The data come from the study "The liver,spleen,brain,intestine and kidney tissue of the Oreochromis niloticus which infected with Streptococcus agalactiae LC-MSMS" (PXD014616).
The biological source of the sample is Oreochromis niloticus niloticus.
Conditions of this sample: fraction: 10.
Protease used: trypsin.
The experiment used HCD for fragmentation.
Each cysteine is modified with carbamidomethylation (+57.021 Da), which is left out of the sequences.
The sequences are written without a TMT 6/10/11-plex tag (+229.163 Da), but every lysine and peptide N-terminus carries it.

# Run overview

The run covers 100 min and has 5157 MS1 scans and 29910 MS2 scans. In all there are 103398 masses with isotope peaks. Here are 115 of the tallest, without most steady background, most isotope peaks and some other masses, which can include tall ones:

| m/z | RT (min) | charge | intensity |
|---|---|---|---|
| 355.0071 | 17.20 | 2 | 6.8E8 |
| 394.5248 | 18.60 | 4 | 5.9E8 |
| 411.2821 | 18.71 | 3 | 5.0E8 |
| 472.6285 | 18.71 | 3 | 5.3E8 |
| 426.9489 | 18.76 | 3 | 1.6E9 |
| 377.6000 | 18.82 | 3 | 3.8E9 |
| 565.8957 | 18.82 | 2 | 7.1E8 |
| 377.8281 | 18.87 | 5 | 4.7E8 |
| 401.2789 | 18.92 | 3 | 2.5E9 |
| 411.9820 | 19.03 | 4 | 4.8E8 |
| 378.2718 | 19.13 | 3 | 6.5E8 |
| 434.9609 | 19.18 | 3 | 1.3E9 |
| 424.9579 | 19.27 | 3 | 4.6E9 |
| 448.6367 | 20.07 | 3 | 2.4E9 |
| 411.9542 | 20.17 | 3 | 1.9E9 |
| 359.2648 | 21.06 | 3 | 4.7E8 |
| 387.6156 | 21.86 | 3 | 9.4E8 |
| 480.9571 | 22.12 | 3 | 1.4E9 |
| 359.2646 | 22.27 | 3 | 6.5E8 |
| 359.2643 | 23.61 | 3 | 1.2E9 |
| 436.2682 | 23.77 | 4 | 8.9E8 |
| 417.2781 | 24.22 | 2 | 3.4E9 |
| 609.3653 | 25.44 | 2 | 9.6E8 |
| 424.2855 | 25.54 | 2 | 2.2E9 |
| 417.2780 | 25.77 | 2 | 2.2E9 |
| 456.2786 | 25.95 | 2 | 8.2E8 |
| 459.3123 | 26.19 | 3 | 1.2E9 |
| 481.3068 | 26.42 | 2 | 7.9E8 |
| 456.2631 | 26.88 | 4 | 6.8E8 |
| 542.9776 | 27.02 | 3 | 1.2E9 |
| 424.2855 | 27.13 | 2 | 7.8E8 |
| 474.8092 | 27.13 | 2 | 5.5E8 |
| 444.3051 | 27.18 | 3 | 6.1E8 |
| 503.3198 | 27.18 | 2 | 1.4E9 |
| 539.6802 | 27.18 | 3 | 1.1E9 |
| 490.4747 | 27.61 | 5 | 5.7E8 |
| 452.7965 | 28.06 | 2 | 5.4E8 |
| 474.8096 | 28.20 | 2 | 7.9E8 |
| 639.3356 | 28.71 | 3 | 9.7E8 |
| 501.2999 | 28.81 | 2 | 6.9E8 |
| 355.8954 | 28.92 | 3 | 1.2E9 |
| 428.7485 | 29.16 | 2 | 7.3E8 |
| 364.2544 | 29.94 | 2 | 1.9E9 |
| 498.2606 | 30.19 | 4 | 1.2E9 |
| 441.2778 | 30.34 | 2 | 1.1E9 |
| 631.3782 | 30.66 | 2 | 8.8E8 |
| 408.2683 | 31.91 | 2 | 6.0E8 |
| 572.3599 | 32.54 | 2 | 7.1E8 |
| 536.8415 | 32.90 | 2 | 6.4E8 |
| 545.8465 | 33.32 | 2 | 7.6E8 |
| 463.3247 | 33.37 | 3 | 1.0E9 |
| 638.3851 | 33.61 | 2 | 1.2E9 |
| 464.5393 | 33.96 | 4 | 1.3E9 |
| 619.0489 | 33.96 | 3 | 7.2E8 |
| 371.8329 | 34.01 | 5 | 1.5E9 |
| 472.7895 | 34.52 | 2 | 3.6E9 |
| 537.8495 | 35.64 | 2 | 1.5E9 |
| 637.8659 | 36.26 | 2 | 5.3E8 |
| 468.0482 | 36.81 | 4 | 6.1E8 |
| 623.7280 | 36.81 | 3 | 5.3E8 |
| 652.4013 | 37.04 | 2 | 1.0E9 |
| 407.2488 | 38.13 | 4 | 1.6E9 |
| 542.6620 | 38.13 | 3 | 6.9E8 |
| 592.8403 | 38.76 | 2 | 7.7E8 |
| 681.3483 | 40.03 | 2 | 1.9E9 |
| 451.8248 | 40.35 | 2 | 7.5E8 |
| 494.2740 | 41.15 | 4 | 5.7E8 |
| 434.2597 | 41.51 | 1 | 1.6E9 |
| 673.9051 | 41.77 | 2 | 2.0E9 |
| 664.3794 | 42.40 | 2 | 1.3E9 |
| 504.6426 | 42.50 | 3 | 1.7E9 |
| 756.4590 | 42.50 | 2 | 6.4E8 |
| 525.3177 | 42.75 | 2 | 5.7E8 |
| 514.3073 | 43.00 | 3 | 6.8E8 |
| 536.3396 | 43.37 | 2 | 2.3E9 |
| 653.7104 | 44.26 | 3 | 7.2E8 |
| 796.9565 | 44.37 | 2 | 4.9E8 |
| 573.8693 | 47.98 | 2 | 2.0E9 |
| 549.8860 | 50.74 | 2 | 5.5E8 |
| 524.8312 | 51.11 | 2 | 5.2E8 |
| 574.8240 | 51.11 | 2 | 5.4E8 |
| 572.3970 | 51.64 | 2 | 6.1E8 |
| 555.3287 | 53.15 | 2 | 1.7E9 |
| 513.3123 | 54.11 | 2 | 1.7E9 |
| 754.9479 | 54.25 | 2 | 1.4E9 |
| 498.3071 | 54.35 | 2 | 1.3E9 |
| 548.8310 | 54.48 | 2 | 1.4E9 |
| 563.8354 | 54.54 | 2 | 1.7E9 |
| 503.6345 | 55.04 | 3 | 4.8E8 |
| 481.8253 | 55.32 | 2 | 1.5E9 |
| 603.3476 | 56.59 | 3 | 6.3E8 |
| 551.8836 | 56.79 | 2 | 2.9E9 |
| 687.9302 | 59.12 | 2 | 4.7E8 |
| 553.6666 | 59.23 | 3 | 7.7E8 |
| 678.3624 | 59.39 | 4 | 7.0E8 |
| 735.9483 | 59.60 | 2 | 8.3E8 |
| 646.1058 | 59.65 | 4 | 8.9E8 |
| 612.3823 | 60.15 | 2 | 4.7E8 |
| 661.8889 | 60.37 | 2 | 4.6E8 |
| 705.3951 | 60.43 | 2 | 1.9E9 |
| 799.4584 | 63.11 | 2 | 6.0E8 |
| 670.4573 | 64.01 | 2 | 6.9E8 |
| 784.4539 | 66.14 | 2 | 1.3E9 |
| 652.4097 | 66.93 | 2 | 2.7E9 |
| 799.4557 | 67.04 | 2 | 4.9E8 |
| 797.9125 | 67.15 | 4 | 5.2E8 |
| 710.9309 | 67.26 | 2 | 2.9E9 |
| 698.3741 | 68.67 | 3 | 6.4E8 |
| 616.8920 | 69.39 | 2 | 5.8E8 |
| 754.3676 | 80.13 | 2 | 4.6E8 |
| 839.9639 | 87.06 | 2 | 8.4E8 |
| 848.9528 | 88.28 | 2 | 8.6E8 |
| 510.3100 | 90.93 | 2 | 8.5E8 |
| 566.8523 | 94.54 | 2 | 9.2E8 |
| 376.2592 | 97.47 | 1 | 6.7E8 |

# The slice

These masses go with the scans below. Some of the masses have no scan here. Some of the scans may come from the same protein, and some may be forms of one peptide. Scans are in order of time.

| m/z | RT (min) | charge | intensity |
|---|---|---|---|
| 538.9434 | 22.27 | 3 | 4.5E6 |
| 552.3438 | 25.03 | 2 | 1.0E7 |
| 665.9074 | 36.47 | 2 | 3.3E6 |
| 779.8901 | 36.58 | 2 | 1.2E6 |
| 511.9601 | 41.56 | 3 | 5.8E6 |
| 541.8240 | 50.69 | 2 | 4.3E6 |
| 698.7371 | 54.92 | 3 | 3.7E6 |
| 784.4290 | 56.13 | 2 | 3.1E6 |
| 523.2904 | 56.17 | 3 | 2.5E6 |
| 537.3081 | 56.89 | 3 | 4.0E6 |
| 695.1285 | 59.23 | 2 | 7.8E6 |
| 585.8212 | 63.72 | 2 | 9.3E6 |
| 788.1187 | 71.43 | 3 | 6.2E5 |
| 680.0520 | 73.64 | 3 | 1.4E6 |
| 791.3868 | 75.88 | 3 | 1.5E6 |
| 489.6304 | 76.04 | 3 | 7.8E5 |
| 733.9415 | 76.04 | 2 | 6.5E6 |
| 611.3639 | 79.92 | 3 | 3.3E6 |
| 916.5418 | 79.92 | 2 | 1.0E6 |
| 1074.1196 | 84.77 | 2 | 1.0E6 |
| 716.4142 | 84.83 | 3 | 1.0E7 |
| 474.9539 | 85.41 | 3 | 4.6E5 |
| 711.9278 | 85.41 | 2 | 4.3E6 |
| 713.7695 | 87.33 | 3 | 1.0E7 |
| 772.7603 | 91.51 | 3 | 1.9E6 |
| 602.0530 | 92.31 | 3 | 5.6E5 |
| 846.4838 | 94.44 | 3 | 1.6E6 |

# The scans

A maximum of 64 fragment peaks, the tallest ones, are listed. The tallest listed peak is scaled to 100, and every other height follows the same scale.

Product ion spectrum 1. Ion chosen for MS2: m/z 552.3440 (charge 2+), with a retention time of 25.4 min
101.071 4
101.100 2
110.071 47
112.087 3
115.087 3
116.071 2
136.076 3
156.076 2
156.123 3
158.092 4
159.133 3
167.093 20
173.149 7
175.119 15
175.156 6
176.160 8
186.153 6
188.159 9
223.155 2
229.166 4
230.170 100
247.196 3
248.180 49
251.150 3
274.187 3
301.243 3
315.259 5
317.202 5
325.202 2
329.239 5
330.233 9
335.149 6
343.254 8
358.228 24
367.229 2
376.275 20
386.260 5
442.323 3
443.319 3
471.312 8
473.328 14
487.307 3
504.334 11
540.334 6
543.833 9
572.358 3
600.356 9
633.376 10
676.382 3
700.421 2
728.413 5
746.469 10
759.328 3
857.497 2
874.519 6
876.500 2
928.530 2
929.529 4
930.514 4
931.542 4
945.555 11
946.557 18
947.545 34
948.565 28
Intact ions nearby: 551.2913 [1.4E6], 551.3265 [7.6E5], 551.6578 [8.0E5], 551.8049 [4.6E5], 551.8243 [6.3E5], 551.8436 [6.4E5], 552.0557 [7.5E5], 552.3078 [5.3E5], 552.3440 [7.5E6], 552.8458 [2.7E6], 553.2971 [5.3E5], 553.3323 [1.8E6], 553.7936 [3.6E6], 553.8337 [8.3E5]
Marked peaks: no ion series assigned
Putative peptide: none found

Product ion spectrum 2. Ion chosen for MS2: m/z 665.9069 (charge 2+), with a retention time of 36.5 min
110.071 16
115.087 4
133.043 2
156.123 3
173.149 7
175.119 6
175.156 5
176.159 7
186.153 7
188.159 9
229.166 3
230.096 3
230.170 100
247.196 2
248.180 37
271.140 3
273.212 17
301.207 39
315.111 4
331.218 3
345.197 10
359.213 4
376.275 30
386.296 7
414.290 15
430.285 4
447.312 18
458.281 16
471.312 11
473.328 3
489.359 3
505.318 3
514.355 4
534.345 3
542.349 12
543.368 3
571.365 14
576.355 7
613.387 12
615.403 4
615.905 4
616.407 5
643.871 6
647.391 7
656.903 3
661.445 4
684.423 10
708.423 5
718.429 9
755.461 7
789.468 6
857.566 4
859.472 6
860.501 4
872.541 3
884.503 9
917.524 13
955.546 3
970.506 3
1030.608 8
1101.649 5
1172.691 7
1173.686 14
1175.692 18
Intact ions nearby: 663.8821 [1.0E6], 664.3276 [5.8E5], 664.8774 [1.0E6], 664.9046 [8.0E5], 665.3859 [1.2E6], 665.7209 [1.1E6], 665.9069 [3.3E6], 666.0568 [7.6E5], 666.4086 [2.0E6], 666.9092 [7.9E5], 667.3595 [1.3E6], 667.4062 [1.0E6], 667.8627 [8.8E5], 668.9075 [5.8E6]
Marked peaks: 376.275 y1 +K | 447.312 y2 +A | 576.355 y3 +E | 647.391 y4 +A | 718.429 y5 +A | 789.468 y6 +A | 860.501 y7 +A | 917.524 y8 +G | 1030.608 y9 +I | 301.207 b1 +A | 414.290 b2 +I | 471.312 b3 +G | 542.349 b4 +A | 613.387 b5 +A | 684.423 b6 +A | 755.461 b7 +A | 884.503 b8 +E | 955.546 b9 +A | 430.285 y2-NH3 | 273.212 a1 | 386.296 a2 | 514.355 a4 | 656.903 parent-H2O^2 | 271.140 internal GAAA | 230.170 cleaved tag
Putative peptide: AIGAAAAEAK
Match probability: 0.99
Alternative assignments: nothing close

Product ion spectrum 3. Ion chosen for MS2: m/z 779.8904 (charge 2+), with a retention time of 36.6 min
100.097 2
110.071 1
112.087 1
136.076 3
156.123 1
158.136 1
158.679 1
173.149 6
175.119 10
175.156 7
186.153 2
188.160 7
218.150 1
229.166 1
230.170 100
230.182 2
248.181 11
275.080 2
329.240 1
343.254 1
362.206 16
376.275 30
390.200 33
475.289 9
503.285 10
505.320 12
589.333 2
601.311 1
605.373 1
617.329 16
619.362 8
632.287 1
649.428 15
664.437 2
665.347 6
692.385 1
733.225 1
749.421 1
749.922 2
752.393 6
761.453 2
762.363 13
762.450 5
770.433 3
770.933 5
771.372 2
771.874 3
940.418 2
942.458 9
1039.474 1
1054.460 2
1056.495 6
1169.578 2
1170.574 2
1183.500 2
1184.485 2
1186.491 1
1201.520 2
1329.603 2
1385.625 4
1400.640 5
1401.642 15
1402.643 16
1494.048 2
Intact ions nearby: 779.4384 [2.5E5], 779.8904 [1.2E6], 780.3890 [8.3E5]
Marked peaks: 376.275 y1 +K | 505.320 y2 +E | 619.362 y3 +N | 942.458 y5 +YC | 1056.495 y6 +N | 1169.578 y7 +I | 390.200 b1 +C | 503.285 b2 +I | 617.329 b3 +N | 940.418 b5 +YC | 1054.460 b6 +N | 1183.500 b7 +E | 762.363 y4-NH3 | 1039.474 y6-NH3 | 362.206 a1 | 475.289 a2 | 589.333 a3 | 771.372 parent-NH3^2 | 136.076 immonium Y | 230.170 cleaved tag | 771.874 parent-NH3^2+i | 1170.574 y7+i
Putative peptide: CINYCNEK
Match probability: 0.99
Alternative assignments: nothing close

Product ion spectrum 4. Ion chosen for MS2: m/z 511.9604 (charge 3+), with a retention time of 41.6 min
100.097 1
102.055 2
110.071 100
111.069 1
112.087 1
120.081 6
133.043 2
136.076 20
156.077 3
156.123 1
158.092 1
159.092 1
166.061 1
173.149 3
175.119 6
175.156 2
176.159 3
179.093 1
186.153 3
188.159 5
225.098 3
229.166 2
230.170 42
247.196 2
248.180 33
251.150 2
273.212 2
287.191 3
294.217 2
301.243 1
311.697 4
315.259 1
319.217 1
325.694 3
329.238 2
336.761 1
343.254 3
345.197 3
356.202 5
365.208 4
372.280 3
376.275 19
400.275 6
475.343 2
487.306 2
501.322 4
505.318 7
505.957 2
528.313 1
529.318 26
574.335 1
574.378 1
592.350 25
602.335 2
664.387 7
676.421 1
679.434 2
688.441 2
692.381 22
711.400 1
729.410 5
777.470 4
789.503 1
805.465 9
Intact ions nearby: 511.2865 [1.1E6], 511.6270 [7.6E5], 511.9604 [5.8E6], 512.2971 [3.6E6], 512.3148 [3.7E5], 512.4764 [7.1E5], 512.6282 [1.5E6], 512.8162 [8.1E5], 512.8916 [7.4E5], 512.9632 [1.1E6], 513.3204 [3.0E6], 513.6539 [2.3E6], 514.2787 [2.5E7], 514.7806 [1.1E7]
Marked peaks: 376.275 y1 +K | 505.318 y2 +E | 592.350 y3 +S | 729.410 y4 +H | 365.208 y4^2 | 287.191 b1 +G | 400.275 b2 +L | 529.318 b3 +E | 692.381 b4 +Y | 805.465 b5 +L | 487.306 y2-H2O | 574.335 y3-H2O | 711.400 y4-H2O | 356.202 y4-H2O^2 | 372.280 a2 | 501.322 a3 | 664.387 a4 | 777.470 a5 | 505.957 parent-H2O^3 | 225.098 internal HS | 251.150 internal LH | 102.055 immonium E | 110.071 immonium H | 136.076 immonium Y | 230.170 cleaved tag
Putative peptide: GLEYLHSEK
Match probability: 0.99
Alternative assignments: nothing close

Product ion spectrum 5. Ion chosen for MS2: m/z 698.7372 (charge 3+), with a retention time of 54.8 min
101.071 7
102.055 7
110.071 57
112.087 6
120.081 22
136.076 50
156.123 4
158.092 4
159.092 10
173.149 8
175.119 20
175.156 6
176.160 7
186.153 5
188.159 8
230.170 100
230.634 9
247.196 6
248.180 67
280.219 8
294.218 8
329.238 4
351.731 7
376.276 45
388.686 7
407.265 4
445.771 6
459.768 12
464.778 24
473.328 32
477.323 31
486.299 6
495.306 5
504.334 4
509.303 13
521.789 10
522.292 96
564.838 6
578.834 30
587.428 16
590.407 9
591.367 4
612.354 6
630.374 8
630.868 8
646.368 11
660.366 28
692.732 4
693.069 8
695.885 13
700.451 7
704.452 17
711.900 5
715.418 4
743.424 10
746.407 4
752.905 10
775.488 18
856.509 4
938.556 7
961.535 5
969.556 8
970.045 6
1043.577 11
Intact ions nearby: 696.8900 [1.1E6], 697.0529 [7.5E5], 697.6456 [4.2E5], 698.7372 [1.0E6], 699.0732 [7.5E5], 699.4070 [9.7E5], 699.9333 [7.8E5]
Marked peaks: 376.276 y1 +K | 477.323 y2 +T | 590.407 y3 +L | 704.452 y4 +N | 775.488 y5 +A | 938.556 y6 +Y | 587.428 b1 +K | 294.218 b1^2 | 407.265 b3^2 +PE | 464.778 b4^2 +D | 1043.577 b5 +D | 522.292 b5^2 | 578.834 b6^2 +L | 660.366 b7^2 +Y | 695.885 b8^2 +A | 752.905 b9^2 +N | 692.732 parent-H2O^3 | 693.069 parent-NH3^3 | 102.055 immonium E | 136.076 immonium Y | 230.170 cleaved tag
Putative peptide: KPEDDLYANLTK
Match probability: 0.99
Alternative assignments: nothing close

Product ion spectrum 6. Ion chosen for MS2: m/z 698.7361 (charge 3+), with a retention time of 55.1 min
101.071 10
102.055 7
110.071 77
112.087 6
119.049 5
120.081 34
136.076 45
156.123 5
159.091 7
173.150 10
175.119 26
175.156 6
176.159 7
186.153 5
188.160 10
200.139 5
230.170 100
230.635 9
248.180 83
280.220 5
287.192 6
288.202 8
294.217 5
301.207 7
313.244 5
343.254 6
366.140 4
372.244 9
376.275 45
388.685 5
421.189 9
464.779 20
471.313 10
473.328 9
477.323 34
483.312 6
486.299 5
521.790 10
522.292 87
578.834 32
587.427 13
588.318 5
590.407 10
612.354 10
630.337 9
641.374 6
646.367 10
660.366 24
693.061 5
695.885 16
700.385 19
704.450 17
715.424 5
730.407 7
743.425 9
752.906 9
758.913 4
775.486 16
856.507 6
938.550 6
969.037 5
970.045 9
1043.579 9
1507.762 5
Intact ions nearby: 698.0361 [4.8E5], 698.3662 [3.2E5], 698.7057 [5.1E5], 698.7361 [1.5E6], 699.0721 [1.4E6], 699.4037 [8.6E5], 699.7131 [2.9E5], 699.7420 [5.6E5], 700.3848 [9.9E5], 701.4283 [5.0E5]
Same precursor as scan 5 and at about the same time. Recurring here: scan 5's b8^2, b9^2, y1, y2, y3, y4, y5 and y6.
Marked peaks: 376.275 y1 +K | 477.323 y2 +T | 590.407 y3 +L | 704.450 y4 +N | 775.486 y5 +A | 938.550 y6 +Y | 587.427 b1 +K | 294.217 b1^2 | 464.779 b4^2 +PED | 1043.579 b5 +D | 522.292 b5^2 | 578.834 b6^2 +L | 660.366 b7^2 +Y | 695.885 b8^2 +A | 752.906 b9^2 +N | 287.192 y3-NH3^2 | 693.061 parent-NH3^3 | 102.055 immonium E | 136.076 immonium Y | 230.170 cleaved tag
Putative peptide: KPEDDLYANLTK
Match probability: 0.99
Alternative assignments: nothing close

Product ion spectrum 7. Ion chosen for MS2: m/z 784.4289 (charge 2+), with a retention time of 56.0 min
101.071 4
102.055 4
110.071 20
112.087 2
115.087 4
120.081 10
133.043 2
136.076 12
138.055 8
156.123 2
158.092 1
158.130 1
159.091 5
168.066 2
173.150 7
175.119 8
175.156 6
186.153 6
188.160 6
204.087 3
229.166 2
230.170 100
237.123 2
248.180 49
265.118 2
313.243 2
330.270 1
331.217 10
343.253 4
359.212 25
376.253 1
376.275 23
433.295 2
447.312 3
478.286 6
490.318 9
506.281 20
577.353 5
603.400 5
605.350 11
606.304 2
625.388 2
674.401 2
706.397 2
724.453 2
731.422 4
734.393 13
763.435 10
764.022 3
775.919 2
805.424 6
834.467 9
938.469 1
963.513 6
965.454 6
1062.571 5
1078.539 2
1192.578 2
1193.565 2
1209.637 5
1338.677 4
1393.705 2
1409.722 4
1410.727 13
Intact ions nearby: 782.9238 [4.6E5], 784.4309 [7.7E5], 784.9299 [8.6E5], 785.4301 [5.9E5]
Marked peaks: 376.275 y1 +K | 490.318 y2 +N | 603.400 y3 +L | 763.435 y4 +C | 834.467 y5 +A | 963.513 y6 +E | 1062.571 y7 +V | 1209.637 y8 +F | 359.212 b1 +E | 506.281 b2 +F | 605.350 b3 +V | 734.393 b4 +E | 805.424 b5 +A | 965.454 b6 +C | 1078.539 b7 +L | 1192.578 b8 +N | 331.217 a1 | 478.286 a2 | 577.353 a3 | 706.397 a4 | 775.919 parent-NH3^2 | 102.055 immonium E | 120.081 immonium F | 133.043 immonium C(cam) | 230.170 cleaved tag
Putative peptide: EFVEACLNK
Match probability: 0.99
Alternative assignments: nothing close

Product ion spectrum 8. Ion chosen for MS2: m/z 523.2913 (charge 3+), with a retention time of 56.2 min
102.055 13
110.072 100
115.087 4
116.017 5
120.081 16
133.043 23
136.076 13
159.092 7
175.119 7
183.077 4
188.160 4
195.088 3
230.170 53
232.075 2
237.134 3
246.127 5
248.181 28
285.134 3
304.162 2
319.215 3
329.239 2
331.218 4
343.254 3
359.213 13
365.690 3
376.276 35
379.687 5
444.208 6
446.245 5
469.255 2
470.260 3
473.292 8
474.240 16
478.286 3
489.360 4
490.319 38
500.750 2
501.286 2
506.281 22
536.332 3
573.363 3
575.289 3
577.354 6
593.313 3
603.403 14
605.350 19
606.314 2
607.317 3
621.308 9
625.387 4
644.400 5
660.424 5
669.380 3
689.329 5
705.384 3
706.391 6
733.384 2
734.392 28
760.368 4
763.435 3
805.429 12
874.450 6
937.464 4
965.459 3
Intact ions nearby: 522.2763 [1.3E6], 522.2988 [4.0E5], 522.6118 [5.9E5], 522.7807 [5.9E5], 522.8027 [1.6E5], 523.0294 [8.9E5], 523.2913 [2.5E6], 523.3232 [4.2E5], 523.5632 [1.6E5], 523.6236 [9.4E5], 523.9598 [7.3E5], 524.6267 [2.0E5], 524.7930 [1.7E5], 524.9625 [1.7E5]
The same neutral mass as scan 7, at another charge and at about the same time. Shared peaks include scan 7's b3, b4, b5, b6, y1, y2, y3 and y4.
Marked peaks: 376.276 y1 +K | 490.319 y2 +N | 603.403 y3 +L | 763.435 y4 +C | 359.213 b1 +E | 506.281 b2 +F | 605.350 b3 +V | 734.392 b4 +E | 805.429 b5 +A | 965.459 b6 +C | 473.292 y2-NH3 | 331.218 a1 | 478.286 a2 | 577.354 a3 | 937.464 a6 | 102.055 immonium E | 120.081 immonium F | 133.043 immonium C(cam) | 230.170 cleaved tag
Putative peptide: EFVEACLNK
Match probability: 0.99
Alternative assignments: nothing close

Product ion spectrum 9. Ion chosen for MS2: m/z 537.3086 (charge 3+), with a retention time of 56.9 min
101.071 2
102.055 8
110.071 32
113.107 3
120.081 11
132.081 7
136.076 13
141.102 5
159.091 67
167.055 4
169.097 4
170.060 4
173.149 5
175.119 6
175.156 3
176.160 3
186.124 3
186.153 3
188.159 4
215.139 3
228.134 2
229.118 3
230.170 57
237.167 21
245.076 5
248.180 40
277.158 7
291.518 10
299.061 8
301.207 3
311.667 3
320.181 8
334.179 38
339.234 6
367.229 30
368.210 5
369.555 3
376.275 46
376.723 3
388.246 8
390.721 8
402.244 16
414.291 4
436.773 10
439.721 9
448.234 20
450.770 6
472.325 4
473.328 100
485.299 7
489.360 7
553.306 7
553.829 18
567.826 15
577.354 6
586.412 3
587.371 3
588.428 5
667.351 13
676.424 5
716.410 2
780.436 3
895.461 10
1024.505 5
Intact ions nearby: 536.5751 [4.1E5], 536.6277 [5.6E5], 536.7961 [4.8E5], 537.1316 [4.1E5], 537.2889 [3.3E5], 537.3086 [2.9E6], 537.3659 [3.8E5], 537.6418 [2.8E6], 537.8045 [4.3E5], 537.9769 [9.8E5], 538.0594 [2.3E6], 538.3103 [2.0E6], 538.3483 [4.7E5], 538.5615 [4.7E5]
Marked peaks: 376.275 y1 +K | 473.328 y2 +P | 237.167 y2^2 | 586.412 y3 +L | 367.229 b1 +H | 553.306 b2 +W | 277.158 b2^2 | 667.351 b3 +N | 334.179 b3^2 | 780.436 b4 +L | 390.721 b4^2 | 895.461 b5 +D | 448.234 b5^2 | 1024.505 b6 +E | 439.721 b5-NH3^2 | 339.234 a1 | 228.134 internal NL | 229.118 internal LD | 245.076 internal DE | 102.055 immonium E | 110.071 immonium H | 159.091 immonium W | 230.170 cleaved tag
Putative peptide: HWNLDELPK
Match probability: 0.99
Alternative assignments: nothing close

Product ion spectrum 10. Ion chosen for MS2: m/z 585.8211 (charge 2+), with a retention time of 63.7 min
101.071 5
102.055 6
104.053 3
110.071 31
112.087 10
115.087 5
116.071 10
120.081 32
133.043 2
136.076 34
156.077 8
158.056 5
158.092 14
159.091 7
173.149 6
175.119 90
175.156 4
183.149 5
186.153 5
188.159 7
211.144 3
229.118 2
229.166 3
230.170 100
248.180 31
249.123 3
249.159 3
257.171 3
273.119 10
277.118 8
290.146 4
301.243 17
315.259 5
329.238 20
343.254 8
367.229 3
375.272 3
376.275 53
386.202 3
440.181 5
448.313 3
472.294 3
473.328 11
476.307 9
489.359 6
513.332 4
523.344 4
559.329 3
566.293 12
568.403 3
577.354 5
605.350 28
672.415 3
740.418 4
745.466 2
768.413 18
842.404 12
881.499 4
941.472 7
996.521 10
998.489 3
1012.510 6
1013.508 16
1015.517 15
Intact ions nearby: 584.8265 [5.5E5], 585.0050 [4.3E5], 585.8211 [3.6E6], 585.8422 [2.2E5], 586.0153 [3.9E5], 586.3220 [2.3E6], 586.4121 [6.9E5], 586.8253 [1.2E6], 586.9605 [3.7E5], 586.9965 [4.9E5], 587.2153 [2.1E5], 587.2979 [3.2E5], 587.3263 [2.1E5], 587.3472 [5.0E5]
Marked peaks: 175.119 y1 +R | 290.146 y2 +D | 566.293 y4 +YL | 842.404 y6 +FE | 329.238 b1 +V | 476.307 b2 +F | 605.350 b3 +E | 768.413 b4 +Y | 881.499 b5 +L | 996.521 b6 +D | 158.092 y1-NH3 | 273.119 y2-NH3 | 386.202 y3-NH3 | 301.243 a1 | 448.313 a2 | 577.354 a3 | 740.418 a4 | 229.118 internal LD | 249.123 internal FE-CO | 277.118 internal FE | 440.181 internal FEY | 102.055 immonium E | 112.087 immonium R-NH3 | 120.081 immonium F | 136.076 immonium Y | 230.170 cleaved tag
Putative peptide: VFEYLDR
Match probability: 0.99
Alternative assignments: nothing close

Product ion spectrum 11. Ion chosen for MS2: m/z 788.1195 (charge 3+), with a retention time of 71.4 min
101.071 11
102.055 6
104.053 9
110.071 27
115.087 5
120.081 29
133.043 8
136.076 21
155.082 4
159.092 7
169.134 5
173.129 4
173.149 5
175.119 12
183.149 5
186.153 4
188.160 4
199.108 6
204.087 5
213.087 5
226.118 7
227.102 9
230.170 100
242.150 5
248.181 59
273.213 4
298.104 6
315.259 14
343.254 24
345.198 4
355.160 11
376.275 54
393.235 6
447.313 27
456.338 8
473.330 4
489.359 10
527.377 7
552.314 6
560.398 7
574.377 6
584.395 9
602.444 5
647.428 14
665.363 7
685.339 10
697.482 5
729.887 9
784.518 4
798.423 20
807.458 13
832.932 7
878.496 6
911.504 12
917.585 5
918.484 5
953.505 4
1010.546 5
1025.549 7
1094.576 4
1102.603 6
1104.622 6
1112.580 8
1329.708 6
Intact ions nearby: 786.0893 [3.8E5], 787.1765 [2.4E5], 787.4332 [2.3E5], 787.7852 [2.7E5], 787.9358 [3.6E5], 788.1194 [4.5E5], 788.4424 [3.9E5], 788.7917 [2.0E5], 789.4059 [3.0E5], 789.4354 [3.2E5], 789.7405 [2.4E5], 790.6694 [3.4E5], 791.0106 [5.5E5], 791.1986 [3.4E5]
Marked peaks: 376.275 y1 +K | 574.377 y3 +PT | 552.314 y7^2 | 1329.708 y9 +PE | 665.363 y9^2 | 832.932 y12^2 +SFT | 953.505 y15^2 +AGL | 343.254 b1 +I | 456.338 b2 +L | 527.377 b3 +A | 584.395 b4 +G | 697.482 b5 +L | 784.518 b6 +S | 315.259 a1 | 242.150 internal LAG | 101.071 immonium Q | 102.055 immonium E | 104.053 immonium M | 120.081 immonium F | 230.170 cleaved tag
Putative peptide: ILAGLSFTPEMQNRPTK via the M+1 peak
Match probability: 0.99
Alternative assignments: nothing close

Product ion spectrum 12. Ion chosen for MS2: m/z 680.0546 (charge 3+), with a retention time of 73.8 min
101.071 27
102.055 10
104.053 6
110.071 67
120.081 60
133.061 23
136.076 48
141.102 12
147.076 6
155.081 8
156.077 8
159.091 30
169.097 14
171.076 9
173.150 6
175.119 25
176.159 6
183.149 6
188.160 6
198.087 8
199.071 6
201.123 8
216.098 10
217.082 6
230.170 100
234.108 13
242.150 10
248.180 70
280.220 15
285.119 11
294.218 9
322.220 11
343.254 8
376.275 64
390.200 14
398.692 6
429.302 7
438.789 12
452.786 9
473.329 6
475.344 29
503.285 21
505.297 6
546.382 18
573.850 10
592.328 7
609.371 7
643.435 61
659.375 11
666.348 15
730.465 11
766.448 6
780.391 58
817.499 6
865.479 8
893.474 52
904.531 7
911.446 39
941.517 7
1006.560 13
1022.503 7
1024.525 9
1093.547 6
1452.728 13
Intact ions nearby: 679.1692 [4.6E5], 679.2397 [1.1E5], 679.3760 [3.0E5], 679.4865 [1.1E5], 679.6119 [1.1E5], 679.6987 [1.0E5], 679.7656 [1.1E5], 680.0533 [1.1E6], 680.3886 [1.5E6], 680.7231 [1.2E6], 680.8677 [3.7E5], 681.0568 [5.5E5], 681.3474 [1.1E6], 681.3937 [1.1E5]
Marked peaks: 376.275 y1 +K | 475.344 y2 +V | 546.382 y3 +A | 643.435 y4 +P | 322.220 y4^2 | 730.465 y5 +S | 817.499 y6 +S | 904.531 y7 +S | 390.200 b1 +C | 503.285 b2 +I | 666.348 b3 +Y | 780.391 b4 +N | 893.474 b5 +L | 1006.560 b6 +L | 865.479 a5 | 101.071 immonium Q | 136.076 immonium Y | 230.170 cleaved tag
Putative peptide: CIYNLLQSSSPAVK
Match probability: 0.99
Alternative assignments: nothing close

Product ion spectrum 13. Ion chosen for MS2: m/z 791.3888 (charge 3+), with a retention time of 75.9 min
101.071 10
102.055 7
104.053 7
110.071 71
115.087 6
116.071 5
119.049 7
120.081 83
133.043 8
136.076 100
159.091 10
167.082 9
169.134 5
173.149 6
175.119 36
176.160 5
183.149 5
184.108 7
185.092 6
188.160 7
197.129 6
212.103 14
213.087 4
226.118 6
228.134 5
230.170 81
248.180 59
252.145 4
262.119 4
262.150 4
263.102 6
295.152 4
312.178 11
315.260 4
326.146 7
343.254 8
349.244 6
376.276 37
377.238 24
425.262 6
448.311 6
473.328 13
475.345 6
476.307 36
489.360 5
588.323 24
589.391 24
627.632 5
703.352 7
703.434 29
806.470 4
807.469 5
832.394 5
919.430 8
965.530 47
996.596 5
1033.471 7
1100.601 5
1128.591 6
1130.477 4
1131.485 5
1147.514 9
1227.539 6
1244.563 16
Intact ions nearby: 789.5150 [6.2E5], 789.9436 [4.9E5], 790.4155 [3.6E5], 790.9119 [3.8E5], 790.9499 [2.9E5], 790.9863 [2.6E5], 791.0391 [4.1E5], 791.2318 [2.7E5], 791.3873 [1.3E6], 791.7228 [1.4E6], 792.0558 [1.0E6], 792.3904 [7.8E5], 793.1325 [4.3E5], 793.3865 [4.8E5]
Marked peaks: 175.119 y1 +R | 312.178 y2 +H | 425.262 y3 +I | 588.323 y4 +Y | 703.352 y5 +D | 832.394 y6 +E | 919.430 y7 +S | 1033.471 y8 +N | 1147.514 y9 +N | 1244.563 y10 +P | 377.238 b1 +F | 476.307 b2 +V | 589.391 b3 +I | 703.434 b4 +N | 965.530 b6 +FD | 1128.591 b7 +Y | 295.152 y2-NH3 | 1130.477 y9-NH3 | 1227.539 y10-NH3 | 349.244 a1 | 448.311 a2 | 1100.601 a7 | 184.108 internal PN-CO | 212.103 internal PN | 228.134 internal IN | 262.119 internal NF | 263.102 internal FD | 326.146 internal PNN | 102.055 immonium E | 110.071 immonium H | 120.081 immonium F | 136.076 immonium Y | 230.170 cleaved tag | 1131.485 y9-NH3+i
Putative peptide: FVINFDYPNNSEDYIHR
Match probability: 0.99
Alternative assignments: nothing close

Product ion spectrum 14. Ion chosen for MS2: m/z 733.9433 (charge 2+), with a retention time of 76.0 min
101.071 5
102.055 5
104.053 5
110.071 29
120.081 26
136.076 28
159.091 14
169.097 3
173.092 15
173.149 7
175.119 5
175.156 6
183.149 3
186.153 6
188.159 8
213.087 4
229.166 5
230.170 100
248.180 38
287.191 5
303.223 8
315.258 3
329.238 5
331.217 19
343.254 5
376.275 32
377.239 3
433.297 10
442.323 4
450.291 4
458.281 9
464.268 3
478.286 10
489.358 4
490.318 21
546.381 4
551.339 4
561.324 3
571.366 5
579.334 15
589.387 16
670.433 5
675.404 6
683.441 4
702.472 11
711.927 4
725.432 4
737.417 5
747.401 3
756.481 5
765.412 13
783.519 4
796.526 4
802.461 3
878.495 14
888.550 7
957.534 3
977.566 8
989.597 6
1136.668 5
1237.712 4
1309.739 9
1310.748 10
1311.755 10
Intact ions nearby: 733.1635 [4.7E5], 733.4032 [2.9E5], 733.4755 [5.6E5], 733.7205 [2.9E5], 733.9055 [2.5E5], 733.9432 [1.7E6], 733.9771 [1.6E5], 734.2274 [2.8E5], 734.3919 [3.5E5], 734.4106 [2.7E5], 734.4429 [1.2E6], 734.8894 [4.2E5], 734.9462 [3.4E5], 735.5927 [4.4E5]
Marked peaks: 376.275 y1 +K | 490.318 y2 +N | 589.387 y3 +V | 702.472 y4 +L | 888.550 y5 +W | 989.597 y6 +T | 1136.668 y7 +F | 331.217 b1 +T | 478.286 b2 +F | 579.334 b3 +T | 765.412 b4 +W | 878.495 b5 +L | 977.566 b6 +V | 561.324 b3-H2O | 747.401 b4-H2O | 303.223 a1 | 450.291 a2 | 551.339 a3 | 737.417 a4 | 725.432 parent-NH3^2 | 120.081 immonium F | 159.091 immonium W | 230.170 cleaved tag
Putative peptide: TFTWLVNK
Match probability: 0.99
Alternative assignments: nothing close

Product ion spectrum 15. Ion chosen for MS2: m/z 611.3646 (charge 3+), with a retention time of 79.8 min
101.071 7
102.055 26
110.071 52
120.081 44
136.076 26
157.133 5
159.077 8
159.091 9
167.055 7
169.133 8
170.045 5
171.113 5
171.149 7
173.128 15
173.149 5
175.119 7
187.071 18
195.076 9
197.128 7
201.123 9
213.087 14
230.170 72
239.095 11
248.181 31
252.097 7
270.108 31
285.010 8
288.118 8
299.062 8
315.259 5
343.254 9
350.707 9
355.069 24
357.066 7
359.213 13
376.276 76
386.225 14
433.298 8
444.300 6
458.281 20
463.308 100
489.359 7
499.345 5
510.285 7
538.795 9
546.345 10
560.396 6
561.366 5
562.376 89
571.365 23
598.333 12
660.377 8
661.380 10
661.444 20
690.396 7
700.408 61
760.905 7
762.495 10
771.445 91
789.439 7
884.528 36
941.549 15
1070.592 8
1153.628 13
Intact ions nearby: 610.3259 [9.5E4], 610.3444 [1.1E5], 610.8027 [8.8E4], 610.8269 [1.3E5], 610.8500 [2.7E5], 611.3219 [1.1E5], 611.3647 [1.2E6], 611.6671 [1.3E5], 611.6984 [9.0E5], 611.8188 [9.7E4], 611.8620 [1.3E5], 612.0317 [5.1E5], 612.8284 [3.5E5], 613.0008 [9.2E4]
Marked peaks: 376.276 y1 +K | 463.308 y2 +S | 562.376 y3 +V | 661.444 y4 +V | 762.495 y5 +T | 359.213 b1 +E | 458.281 b2 +V | 571.365 b3 +L | 700.408 b4 +E | 771.445 b5 +A | 884.528 b6 +L | 941.549 b7 +G | 1070.592 b8 +E | 1153.628 b9-H2O | 159.077 internal GE-CO | 171.113 internal LG | 173.128 internal TV-CO | 187.071 internal GE | 201.123 internal TV | 270.108 internal GET-H2O | 288.118 internal GET | 102.055 immonium E | 230.170 cleaved tag
Putative peptide: EVLEALGETVVSK
Match probability: 0.99
Alternative assignments: nothing close

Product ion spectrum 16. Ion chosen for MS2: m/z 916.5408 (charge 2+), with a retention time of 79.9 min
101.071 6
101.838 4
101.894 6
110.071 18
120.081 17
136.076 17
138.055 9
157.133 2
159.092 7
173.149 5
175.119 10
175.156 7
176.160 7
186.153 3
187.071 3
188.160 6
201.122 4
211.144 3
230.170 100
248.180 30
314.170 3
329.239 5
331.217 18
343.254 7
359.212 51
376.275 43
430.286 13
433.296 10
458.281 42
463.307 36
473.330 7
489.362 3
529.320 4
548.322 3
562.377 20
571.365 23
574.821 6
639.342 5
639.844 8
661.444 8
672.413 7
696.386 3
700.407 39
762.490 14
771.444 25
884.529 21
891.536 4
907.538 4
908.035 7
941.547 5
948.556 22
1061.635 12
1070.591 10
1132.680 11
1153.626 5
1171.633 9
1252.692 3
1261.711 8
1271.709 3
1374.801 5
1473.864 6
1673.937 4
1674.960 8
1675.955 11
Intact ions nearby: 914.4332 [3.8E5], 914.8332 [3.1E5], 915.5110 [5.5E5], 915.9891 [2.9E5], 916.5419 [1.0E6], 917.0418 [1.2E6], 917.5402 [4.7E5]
Same neutral mass as scan 15, at another charge and at about the same time. The peaks in common include that scan's b6, b7, b8, y1, y2, y3, y4 and y5.
Marked peaks: 376.275 y1 +K | 463.307 y2 +S | 562.377 y3 +V | 661.444 y4 +V | 762.490 y5 +T | 891.536 y6 +E | 948.556 y7 +G | 1061.635 y8 +L | 1132.680 y9 +A | 1261.711 y10 +E | 1374.801 y11 +L | 1473.864 y12 +V | 359.212 b1 +E | 458.281 b2 +V | 571.365 b3 +L | 700.407 b4 +E | 771.444 b5 +A | 884.529 b6 +L | 941.547 b7 +G | 1070.591 b8 +E | 1171.633 b9 +T | 1153.626 b9-H2O | 1252.692 b10-H2O | 331.217 a1 | 430.286 a2 | 672.413 a4 | 907.538 parent-H2O^2 | 908.035 parent-NH3^2 | 187.071 internal GE | 201.122 internal TV | 314.170 internal LEA | 230.170 cleaved tag
Putative peptide: EVLEALGETVVSK
Match probability: 0.99
Alternative assignments: nothing close

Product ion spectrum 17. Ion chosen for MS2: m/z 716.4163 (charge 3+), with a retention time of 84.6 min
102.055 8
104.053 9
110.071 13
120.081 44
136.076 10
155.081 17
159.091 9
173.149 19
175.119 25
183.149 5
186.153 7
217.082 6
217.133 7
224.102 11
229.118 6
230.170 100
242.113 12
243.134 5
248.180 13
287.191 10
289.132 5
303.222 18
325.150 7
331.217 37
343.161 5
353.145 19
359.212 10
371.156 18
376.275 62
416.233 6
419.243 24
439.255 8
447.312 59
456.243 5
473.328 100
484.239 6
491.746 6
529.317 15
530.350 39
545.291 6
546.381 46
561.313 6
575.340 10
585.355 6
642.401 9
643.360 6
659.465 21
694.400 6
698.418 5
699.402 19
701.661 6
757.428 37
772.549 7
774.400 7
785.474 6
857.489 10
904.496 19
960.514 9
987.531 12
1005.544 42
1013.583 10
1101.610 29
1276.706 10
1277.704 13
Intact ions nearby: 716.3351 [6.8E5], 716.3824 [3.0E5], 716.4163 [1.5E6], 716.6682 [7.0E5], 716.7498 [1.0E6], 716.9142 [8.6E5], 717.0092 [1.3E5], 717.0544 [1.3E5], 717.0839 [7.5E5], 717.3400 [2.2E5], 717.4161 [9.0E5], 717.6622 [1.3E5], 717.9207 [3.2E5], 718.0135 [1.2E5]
Marked peaks: 376.275 y1 +K | 447.312 y2 +A | 546.381 y3 +V | 659.465 y4 +L | 772.549 y5 +L | 359.212 b1 +E | 416.233 b2 +G | 529.317 b3 +I | 642.401 b4 +I | 757.428 b5 +D | 904.496 b6 +F | 1005.544 b7 +T | 987.531 b7-H2O | 331.217 a1 | 224.102 internal PGS-H2O | 242.113 internal PGS | 343.161 internal TPGS | 371.156 internal PGSE | 484.239 internal PGSEL | 102.055 immonium E | 120.081 immonium F | 230.170 cleaved tag
Putative peptide: EGIIDFTPGSELLVAK
Match probability: 0.99
Alternative assignments: nothing close

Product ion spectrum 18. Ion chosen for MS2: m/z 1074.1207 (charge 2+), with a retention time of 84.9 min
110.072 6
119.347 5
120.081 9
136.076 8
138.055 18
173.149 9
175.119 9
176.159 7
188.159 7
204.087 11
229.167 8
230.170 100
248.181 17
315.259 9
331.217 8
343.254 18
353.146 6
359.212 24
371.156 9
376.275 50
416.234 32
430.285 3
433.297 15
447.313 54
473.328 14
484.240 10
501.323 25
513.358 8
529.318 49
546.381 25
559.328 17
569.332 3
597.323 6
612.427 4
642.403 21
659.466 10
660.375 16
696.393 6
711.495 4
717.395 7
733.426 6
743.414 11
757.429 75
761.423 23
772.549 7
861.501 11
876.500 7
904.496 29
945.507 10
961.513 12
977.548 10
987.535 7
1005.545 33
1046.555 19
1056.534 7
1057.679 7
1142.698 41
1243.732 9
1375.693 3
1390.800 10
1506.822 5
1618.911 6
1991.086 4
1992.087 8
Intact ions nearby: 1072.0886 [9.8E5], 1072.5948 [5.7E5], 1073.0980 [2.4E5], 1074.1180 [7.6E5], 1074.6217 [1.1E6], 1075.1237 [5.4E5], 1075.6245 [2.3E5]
Same neutral mass as scan 17, at another charge and at about the same time. Recurring here: scan 17's b5, b6, b7, y1, y2, y3, y4 and y5.
Marked peaks: 376.275 y1 +K | 447.313 y2 +A | 546.381 y3 +V | 659.466 y4 +L | 772.549 y5 +L | 1142.698 y9 | 1618.911 y13 | 359.212 b1 +E | 416.234 b2 +G | 529.318 b3 +I | 642.403 b4 +I | 757.429 b5 +D | 904.496 b6 +F | 1005.545 b7 +T | 1375.693 b11 | 430.285 y2-NH3 | 987.535 b7-H2O | 331.217 a1 | 501.323 a3 | 876.500 a6 | 977.548 a7 | 371.156 internal PGSE | 484.240 internal PGSEL | 597.323 internal PGSELL | 120.081 immonium F | 230.170 cleaved tag
Putative peptide: EGIIDFTPGSELLVAK
Match probability: 0.99
Alternative assignments: nothing close

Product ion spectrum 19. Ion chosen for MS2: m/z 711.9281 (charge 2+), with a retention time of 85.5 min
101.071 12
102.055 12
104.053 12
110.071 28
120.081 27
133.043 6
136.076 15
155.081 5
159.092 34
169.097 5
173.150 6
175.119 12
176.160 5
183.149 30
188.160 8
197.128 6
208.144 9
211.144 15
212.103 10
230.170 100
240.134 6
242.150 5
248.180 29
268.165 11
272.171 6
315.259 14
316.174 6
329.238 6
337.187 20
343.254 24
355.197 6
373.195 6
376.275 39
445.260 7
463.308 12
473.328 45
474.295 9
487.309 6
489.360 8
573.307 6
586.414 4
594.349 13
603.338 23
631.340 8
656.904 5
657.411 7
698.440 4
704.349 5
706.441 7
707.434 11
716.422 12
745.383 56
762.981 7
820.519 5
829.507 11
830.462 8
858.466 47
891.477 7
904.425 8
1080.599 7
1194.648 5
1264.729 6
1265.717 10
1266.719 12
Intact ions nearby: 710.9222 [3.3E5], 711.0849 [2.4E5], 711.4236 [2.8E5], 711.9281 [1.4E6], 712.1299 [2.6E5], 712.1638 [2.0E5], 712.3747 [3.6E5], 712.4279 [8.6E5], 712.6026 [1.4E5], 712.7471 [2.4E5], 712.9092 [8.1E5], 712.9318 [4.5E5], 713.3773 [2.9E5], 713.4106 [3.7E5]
Marked peaks: 376.275 y1 +K | 463.308 y2 +S | 594.349 y3 +M | 707.434 y4 +L | 820.519 y5 +I | 1080.599 y7 +ME | 343.254 b1 +L | 474.295 b2 +M | 603.338 b3 +E | 716.422 b4 +I | 829.507 b5 +L | 315.259 a1 | 102.055 immonium E | 104.053 immonium M | 230.170 cleaved tag
Putative peptide: LMEILMSK
Match probability: 0.99
Alternative assignments: nothing close

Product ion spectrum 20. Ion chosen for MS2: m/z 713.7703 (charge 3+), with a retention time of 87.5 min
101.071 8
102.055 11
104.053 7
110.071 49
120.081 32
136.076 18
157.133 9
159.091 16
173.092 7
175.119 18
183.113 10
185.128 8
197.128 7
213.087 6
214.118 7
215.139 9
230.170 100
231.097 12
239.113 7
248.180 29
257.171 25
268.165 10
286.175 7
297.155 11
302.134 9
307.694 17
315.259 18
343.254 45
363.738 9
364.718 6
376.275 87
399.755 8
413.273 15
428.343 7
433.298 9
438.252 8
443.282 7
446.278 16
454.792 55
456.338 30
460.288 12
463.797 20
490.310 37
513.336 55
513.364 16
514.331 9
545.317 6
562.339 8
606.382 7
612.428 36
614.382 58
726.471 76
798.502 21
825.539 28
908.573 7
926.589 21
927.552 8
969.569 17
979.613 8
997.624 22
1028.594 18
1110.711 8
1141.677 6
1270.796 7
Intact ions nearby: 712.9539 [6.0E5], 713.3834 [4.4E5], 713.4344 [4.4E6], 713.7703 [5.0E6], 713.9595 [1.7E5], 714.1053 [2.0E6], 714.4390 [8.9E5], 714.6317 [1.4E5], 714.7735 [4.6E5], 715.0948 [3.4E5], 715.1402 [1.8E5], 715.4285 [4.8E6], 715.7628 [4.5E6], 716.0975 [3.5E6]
Marked peaks: 376.275 y1 +K | 513.336 y2 +H | 257.171 y2^2 | 614.382 y3 +T | 307.694 y3^2 | 798.502 y5 +AL | 399.755 y5^2 | 927.552 y6 +E | 1028.594 y7 +T | 1141.677 y8 +L | 343.254 b1 +L | 456.338 b2 +L | 513.364 b3 +G | 612.428 b4 +V | 726.471 b5 +N | 825.539 b6 +V | 926.589 b7 +T | 997.624 b8 +A | 1110.711 b9 +L | 562.339 y8-H2O^2 | 908.573 b7-H2O | 979.613 b8-H2O | 315.259 a1 | 428.343 a2 | 157.133 internal AL-CO | 173.092 internal TA | 185.128 internal AL | 197.128 internal LT-H2O | 213.087 internal TE-H2O | 214.118 internal VN | 215.139 internal LT | 231.097 internal TE | 239.113 internal TH | 268.165 internal TAL-H2O | 286.175 internal TAL | 302.134 internal TEA | 102.055 immonium E | 110.071 immonium H | 230.170 cleaved tag
Putative peptide: LLGVNVTALTEALTHK via the M+1 peak
Match probability: 0.99
Alternative assignments: nothing close

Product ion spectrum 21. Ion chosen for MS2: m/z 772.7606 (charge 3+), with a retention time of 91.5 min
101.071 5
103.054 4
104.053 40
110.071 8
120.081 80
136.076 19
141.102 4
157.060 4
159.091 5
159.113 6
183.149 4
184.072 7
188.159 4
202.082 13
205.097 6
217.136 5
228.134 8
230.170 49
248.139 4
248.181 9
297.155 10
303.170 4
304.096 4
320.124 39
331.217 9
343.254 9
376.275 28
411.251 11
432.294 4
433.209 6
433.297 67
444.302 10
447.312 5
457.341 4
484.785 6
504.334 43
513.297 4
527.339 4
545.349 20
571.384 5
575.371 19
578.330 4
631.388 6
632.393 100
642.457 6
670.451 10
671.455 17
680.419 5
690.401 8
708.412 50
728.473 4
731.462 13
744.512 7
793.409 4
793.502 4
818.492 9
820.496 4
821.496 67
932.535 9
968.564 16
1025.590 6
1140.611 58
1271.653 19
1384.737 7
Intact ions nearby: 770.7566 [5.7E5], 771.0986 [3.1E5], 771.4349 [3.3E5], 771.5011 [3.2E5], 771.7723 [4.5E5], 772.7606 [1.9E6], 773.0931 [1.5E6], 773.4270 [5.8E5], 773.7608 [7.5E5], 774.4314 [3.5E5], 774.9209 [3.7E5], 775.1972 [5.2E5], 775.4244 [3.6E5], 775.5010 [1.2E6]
Marked peaks: 376.275 y1 +K | 433.297 y2 +G | 504.334 y3 +A | 575.371 y4 +A | 632.393 y5 +G | 731.462 y6 +V | 818.492 y7 +S | 932.535 y8 +N | 331.217 b1 +T | 444.302 b2 +L | 545.349 b3 +T | 708.412 b4 +Y | 821.496 b5 +I | 968.564 b6 +F | 1025.590 b7 +G | 1140.611 b8 +D | 1271.653 b9 +M | 1384.737 b10 +L | 527.339 b3-H2O | 690.401 b4-H2O | 680.419 a4 | 793.502 a5 | 184.072 internal NS-H2O | 202.082 internal NS | 205.097 internal FG | 228.134 internal LN | 304.096 internal GDM | 320.124 internal FGD | 433.209 internal IFGD | 104.053 immonium M | 120.081 immonium F | 136.076 immonium Y | 230.170 cleaved tag
Putative peptide: TLTYIFGDMLNSVGAAGK
Match probability: 0.99
Alternative assignments: nothing close

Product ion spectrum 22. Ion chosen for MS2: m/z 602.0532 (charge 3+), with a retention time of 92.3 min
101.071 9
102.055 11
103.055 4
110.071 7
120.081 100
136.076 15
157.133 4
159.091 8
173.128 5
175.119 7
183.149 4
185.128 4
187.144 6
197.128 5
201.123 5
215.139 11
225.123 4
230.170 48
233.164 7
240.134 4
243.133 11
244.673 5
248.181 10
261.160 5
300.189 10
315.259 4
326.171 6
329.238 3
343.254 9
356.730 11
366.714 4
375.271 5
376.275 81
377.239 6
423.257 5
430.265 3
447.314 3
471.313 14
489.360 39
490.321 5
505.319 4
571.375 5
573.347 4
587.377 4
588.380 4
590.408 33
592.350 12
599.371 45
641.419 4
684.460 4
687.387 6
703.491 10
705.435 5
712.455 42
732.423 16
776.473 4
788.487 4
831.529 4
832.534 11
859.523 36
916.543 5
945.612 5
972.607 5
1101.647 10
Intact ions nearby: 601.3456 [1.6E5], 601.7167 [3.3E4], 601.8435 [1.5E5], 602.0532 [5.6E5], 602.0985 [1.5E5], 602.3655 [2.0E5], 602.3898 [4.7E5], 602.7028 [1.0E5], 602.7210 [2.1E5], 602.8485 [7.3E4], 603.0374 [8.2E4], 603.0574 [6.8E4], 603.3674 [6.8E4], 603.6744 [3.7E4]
Marked peaks: 376.275 y1 +K | 489.360 y2 +L | 590.408 y3 +T | 703.491 y4 +L | 832.534 y5 +E | 945.612 y6 +I | 343.254 b1 +L | 471.313 b2 +Q | 599.371 b3 +Q | 712.455 b4 +L | 859.523 b5 +F | 972.607 b6 +I | 1101.647 b7 +E | 315.259 a1 | 571.375 a3 | 684.460 a4 | 831.529 a5 | 187.144 internal LT-CO | 197.128 internal LT-H2O | 215.139 internal LT | 225.123 internal IE-H2O | 233.164 internal LF-CO | 243.133 internal IE | 261.160 internal LF | 101.071 immonium Q | 102.055 immonium E | 120.081 immonium F | 230.170 cleaved tag
Putative peptide: LQQLFIELTLK
Match probability: 0.60
Alternative assignments: LQQIFIELTLK (confidence 0.25)

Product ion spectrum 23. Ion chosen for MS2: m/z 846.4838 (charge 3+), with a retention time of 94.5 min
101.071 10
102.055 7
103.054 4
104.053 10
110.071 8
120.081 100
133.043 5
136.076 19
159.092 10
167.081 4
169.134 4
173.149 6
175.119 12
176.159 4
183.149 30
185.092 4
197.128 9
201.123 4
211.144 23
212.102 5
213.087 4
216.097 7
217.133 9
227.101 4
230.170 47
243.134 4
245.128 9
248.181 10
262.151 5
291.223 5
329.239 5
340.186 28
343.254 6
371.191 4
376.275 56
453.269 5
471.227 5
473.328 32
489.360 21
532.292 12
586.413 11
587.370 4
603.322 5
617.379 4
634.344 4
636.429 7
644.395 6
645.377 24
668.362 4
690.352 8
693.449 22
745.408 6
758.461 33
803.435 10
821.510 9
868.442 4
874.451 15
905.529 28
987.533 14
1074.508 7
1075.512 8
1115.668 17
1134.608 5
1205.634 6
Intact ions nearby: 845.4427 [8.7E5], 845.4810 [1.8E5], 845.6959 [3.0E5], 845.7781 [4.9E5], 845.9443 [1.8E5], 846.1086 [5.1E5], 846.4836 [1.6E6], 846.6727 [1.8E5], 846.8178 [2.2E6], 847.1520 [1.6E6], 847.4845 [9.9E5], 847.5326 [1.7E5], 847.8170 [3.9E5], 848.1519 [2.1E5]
Marked peaks: 376.275 y1 +K | 489.360 y2 +I | 636.429 y3 +F | 693.449 y4 +G | 821.510 y5 +Q | 532.292 b3 +NST | 645.377 b4 +I | 758.461 b5 +I | 905.529 b6 +F | 1115.668 b8 +PL | 617.379 a4 | 183.149 internal PL-CO | 211.144 internal PL | 217.133 internal FP-CO | 243.134 internal LE | 245.128 internal FP | 340.186 internal PLE | 453.269 internal LPLE | 471.227 internal PLEM | 101.071 immonium Q | 102.055 immonium E | 104.053 immonium M | 120.081 immonium F | 230.170 cleaved tag
Putative peptide: NSTIIFPLPLEMMQGFIK
Match probability: 0.99
Alternative assignments: nothing close

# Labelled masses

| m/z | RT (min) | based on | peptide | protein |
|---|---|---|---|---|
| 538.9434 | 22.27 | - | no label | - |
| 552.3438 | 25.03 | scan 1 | no label | - |
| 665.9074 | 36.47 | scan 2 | AIGAAAAEAK | ABCF1 |
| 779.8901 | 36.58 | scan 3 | CINYCNEK | MYO1C |
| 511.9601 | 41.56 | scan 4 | GLEYLHSEK | STK24 |
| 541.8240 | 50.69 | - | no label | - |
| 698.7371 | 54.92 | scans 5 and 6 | KPEDDLYANLTK | ABCF1 |
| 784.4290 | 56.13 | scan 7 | EFVEACLNK | STK24 |
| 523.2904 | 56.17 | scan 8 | EFVEACLNK | STK24 |
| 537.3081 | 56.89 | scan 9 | HWNLDELPK | DDX5 |
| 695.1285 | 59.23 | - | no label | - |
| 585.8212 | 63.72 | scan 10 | VFEYLDR | tap2a |
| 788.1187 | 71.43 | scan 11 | ILAGLSFTPEMQNRPTK via the M+1 peak | ABCF1 |
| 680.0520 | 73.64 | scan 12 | CIYNLLQSSSPAVK | COPB1 |
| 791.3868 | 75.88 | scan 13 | FVINFDYPNNSEDYIHR | DDX5 |
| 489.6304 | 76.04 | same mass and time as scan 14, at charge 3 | TFTWLVNK | MYO1C |
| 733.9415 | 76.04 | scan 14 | TFTWLVNK | MYO1C |
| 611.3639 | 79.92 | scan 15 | EVLEALGETVVSK | ABCF1 |
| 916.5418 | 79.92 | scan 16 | EVLEALGETVVSK | ABCF1 |
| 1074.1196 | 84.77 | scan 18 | EGIIDFTPGSELLVAK | MYO1C |
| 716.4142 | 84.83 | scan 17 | EGIIDFTPGSELLVAK | MYO1C |
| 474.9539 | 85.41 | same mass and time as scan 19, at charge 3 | LMEILMSK | MYO1C |
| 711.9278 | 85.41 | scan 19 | LMEILMSK | MYO1C |
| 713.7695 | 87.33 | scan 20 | LLGVNVTALTEALTHK via the M+1 peak | MYO1C |
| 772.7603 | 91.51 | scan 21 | TLTYIFGDMLNSVGAAGK | tap2a |
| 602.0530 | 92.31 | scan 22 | LQQLFIELTLK (I or L uncertain) | MYO1C |
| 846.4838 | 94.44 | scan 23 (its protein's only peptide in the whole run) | NSTIIFPLPLEMMQGFIK | Stomatin (I3KYJ3) (rests on one peptide) |

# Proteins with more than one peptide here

- Scans 2, 5, 6, 11, 15 and 16: 4 peptides of ATP-binding cassette sub-family F member 1 (ABCF1, I3KG41). These scans cover residues 217-228, 394-403, 407-423 and 804-816 of its 819 residues.
- Scans 3, 14, 17, 18, 19, 20 and 22: 6 peptides of Myosin Ic, paralog b (MYO1C, A0A669D887). These scans cover residues 367-382, 415-422, 460-478, 634-641 and 1052-1067 of its 1083 residues.
- Scans 4, 7 and 8: 2 peptides of Serine/threonine-protein kinase 24 (STK24, I3JPE8). These scans cover residues 131-139 and 249-257 of its 468 residues.
- Scans 9 and 13: 2 peptides of RNA helicase (DDX5, A0A669EUT8). These scans cover residues 74-82 and 441-457 of its 652 residues.
- Scans 10 and 21: 2 peptides of Transporter associated with antigen processing, subunit type a (tap2a, I3KVU8). These scans cover residues 432-456 of its 720 residues.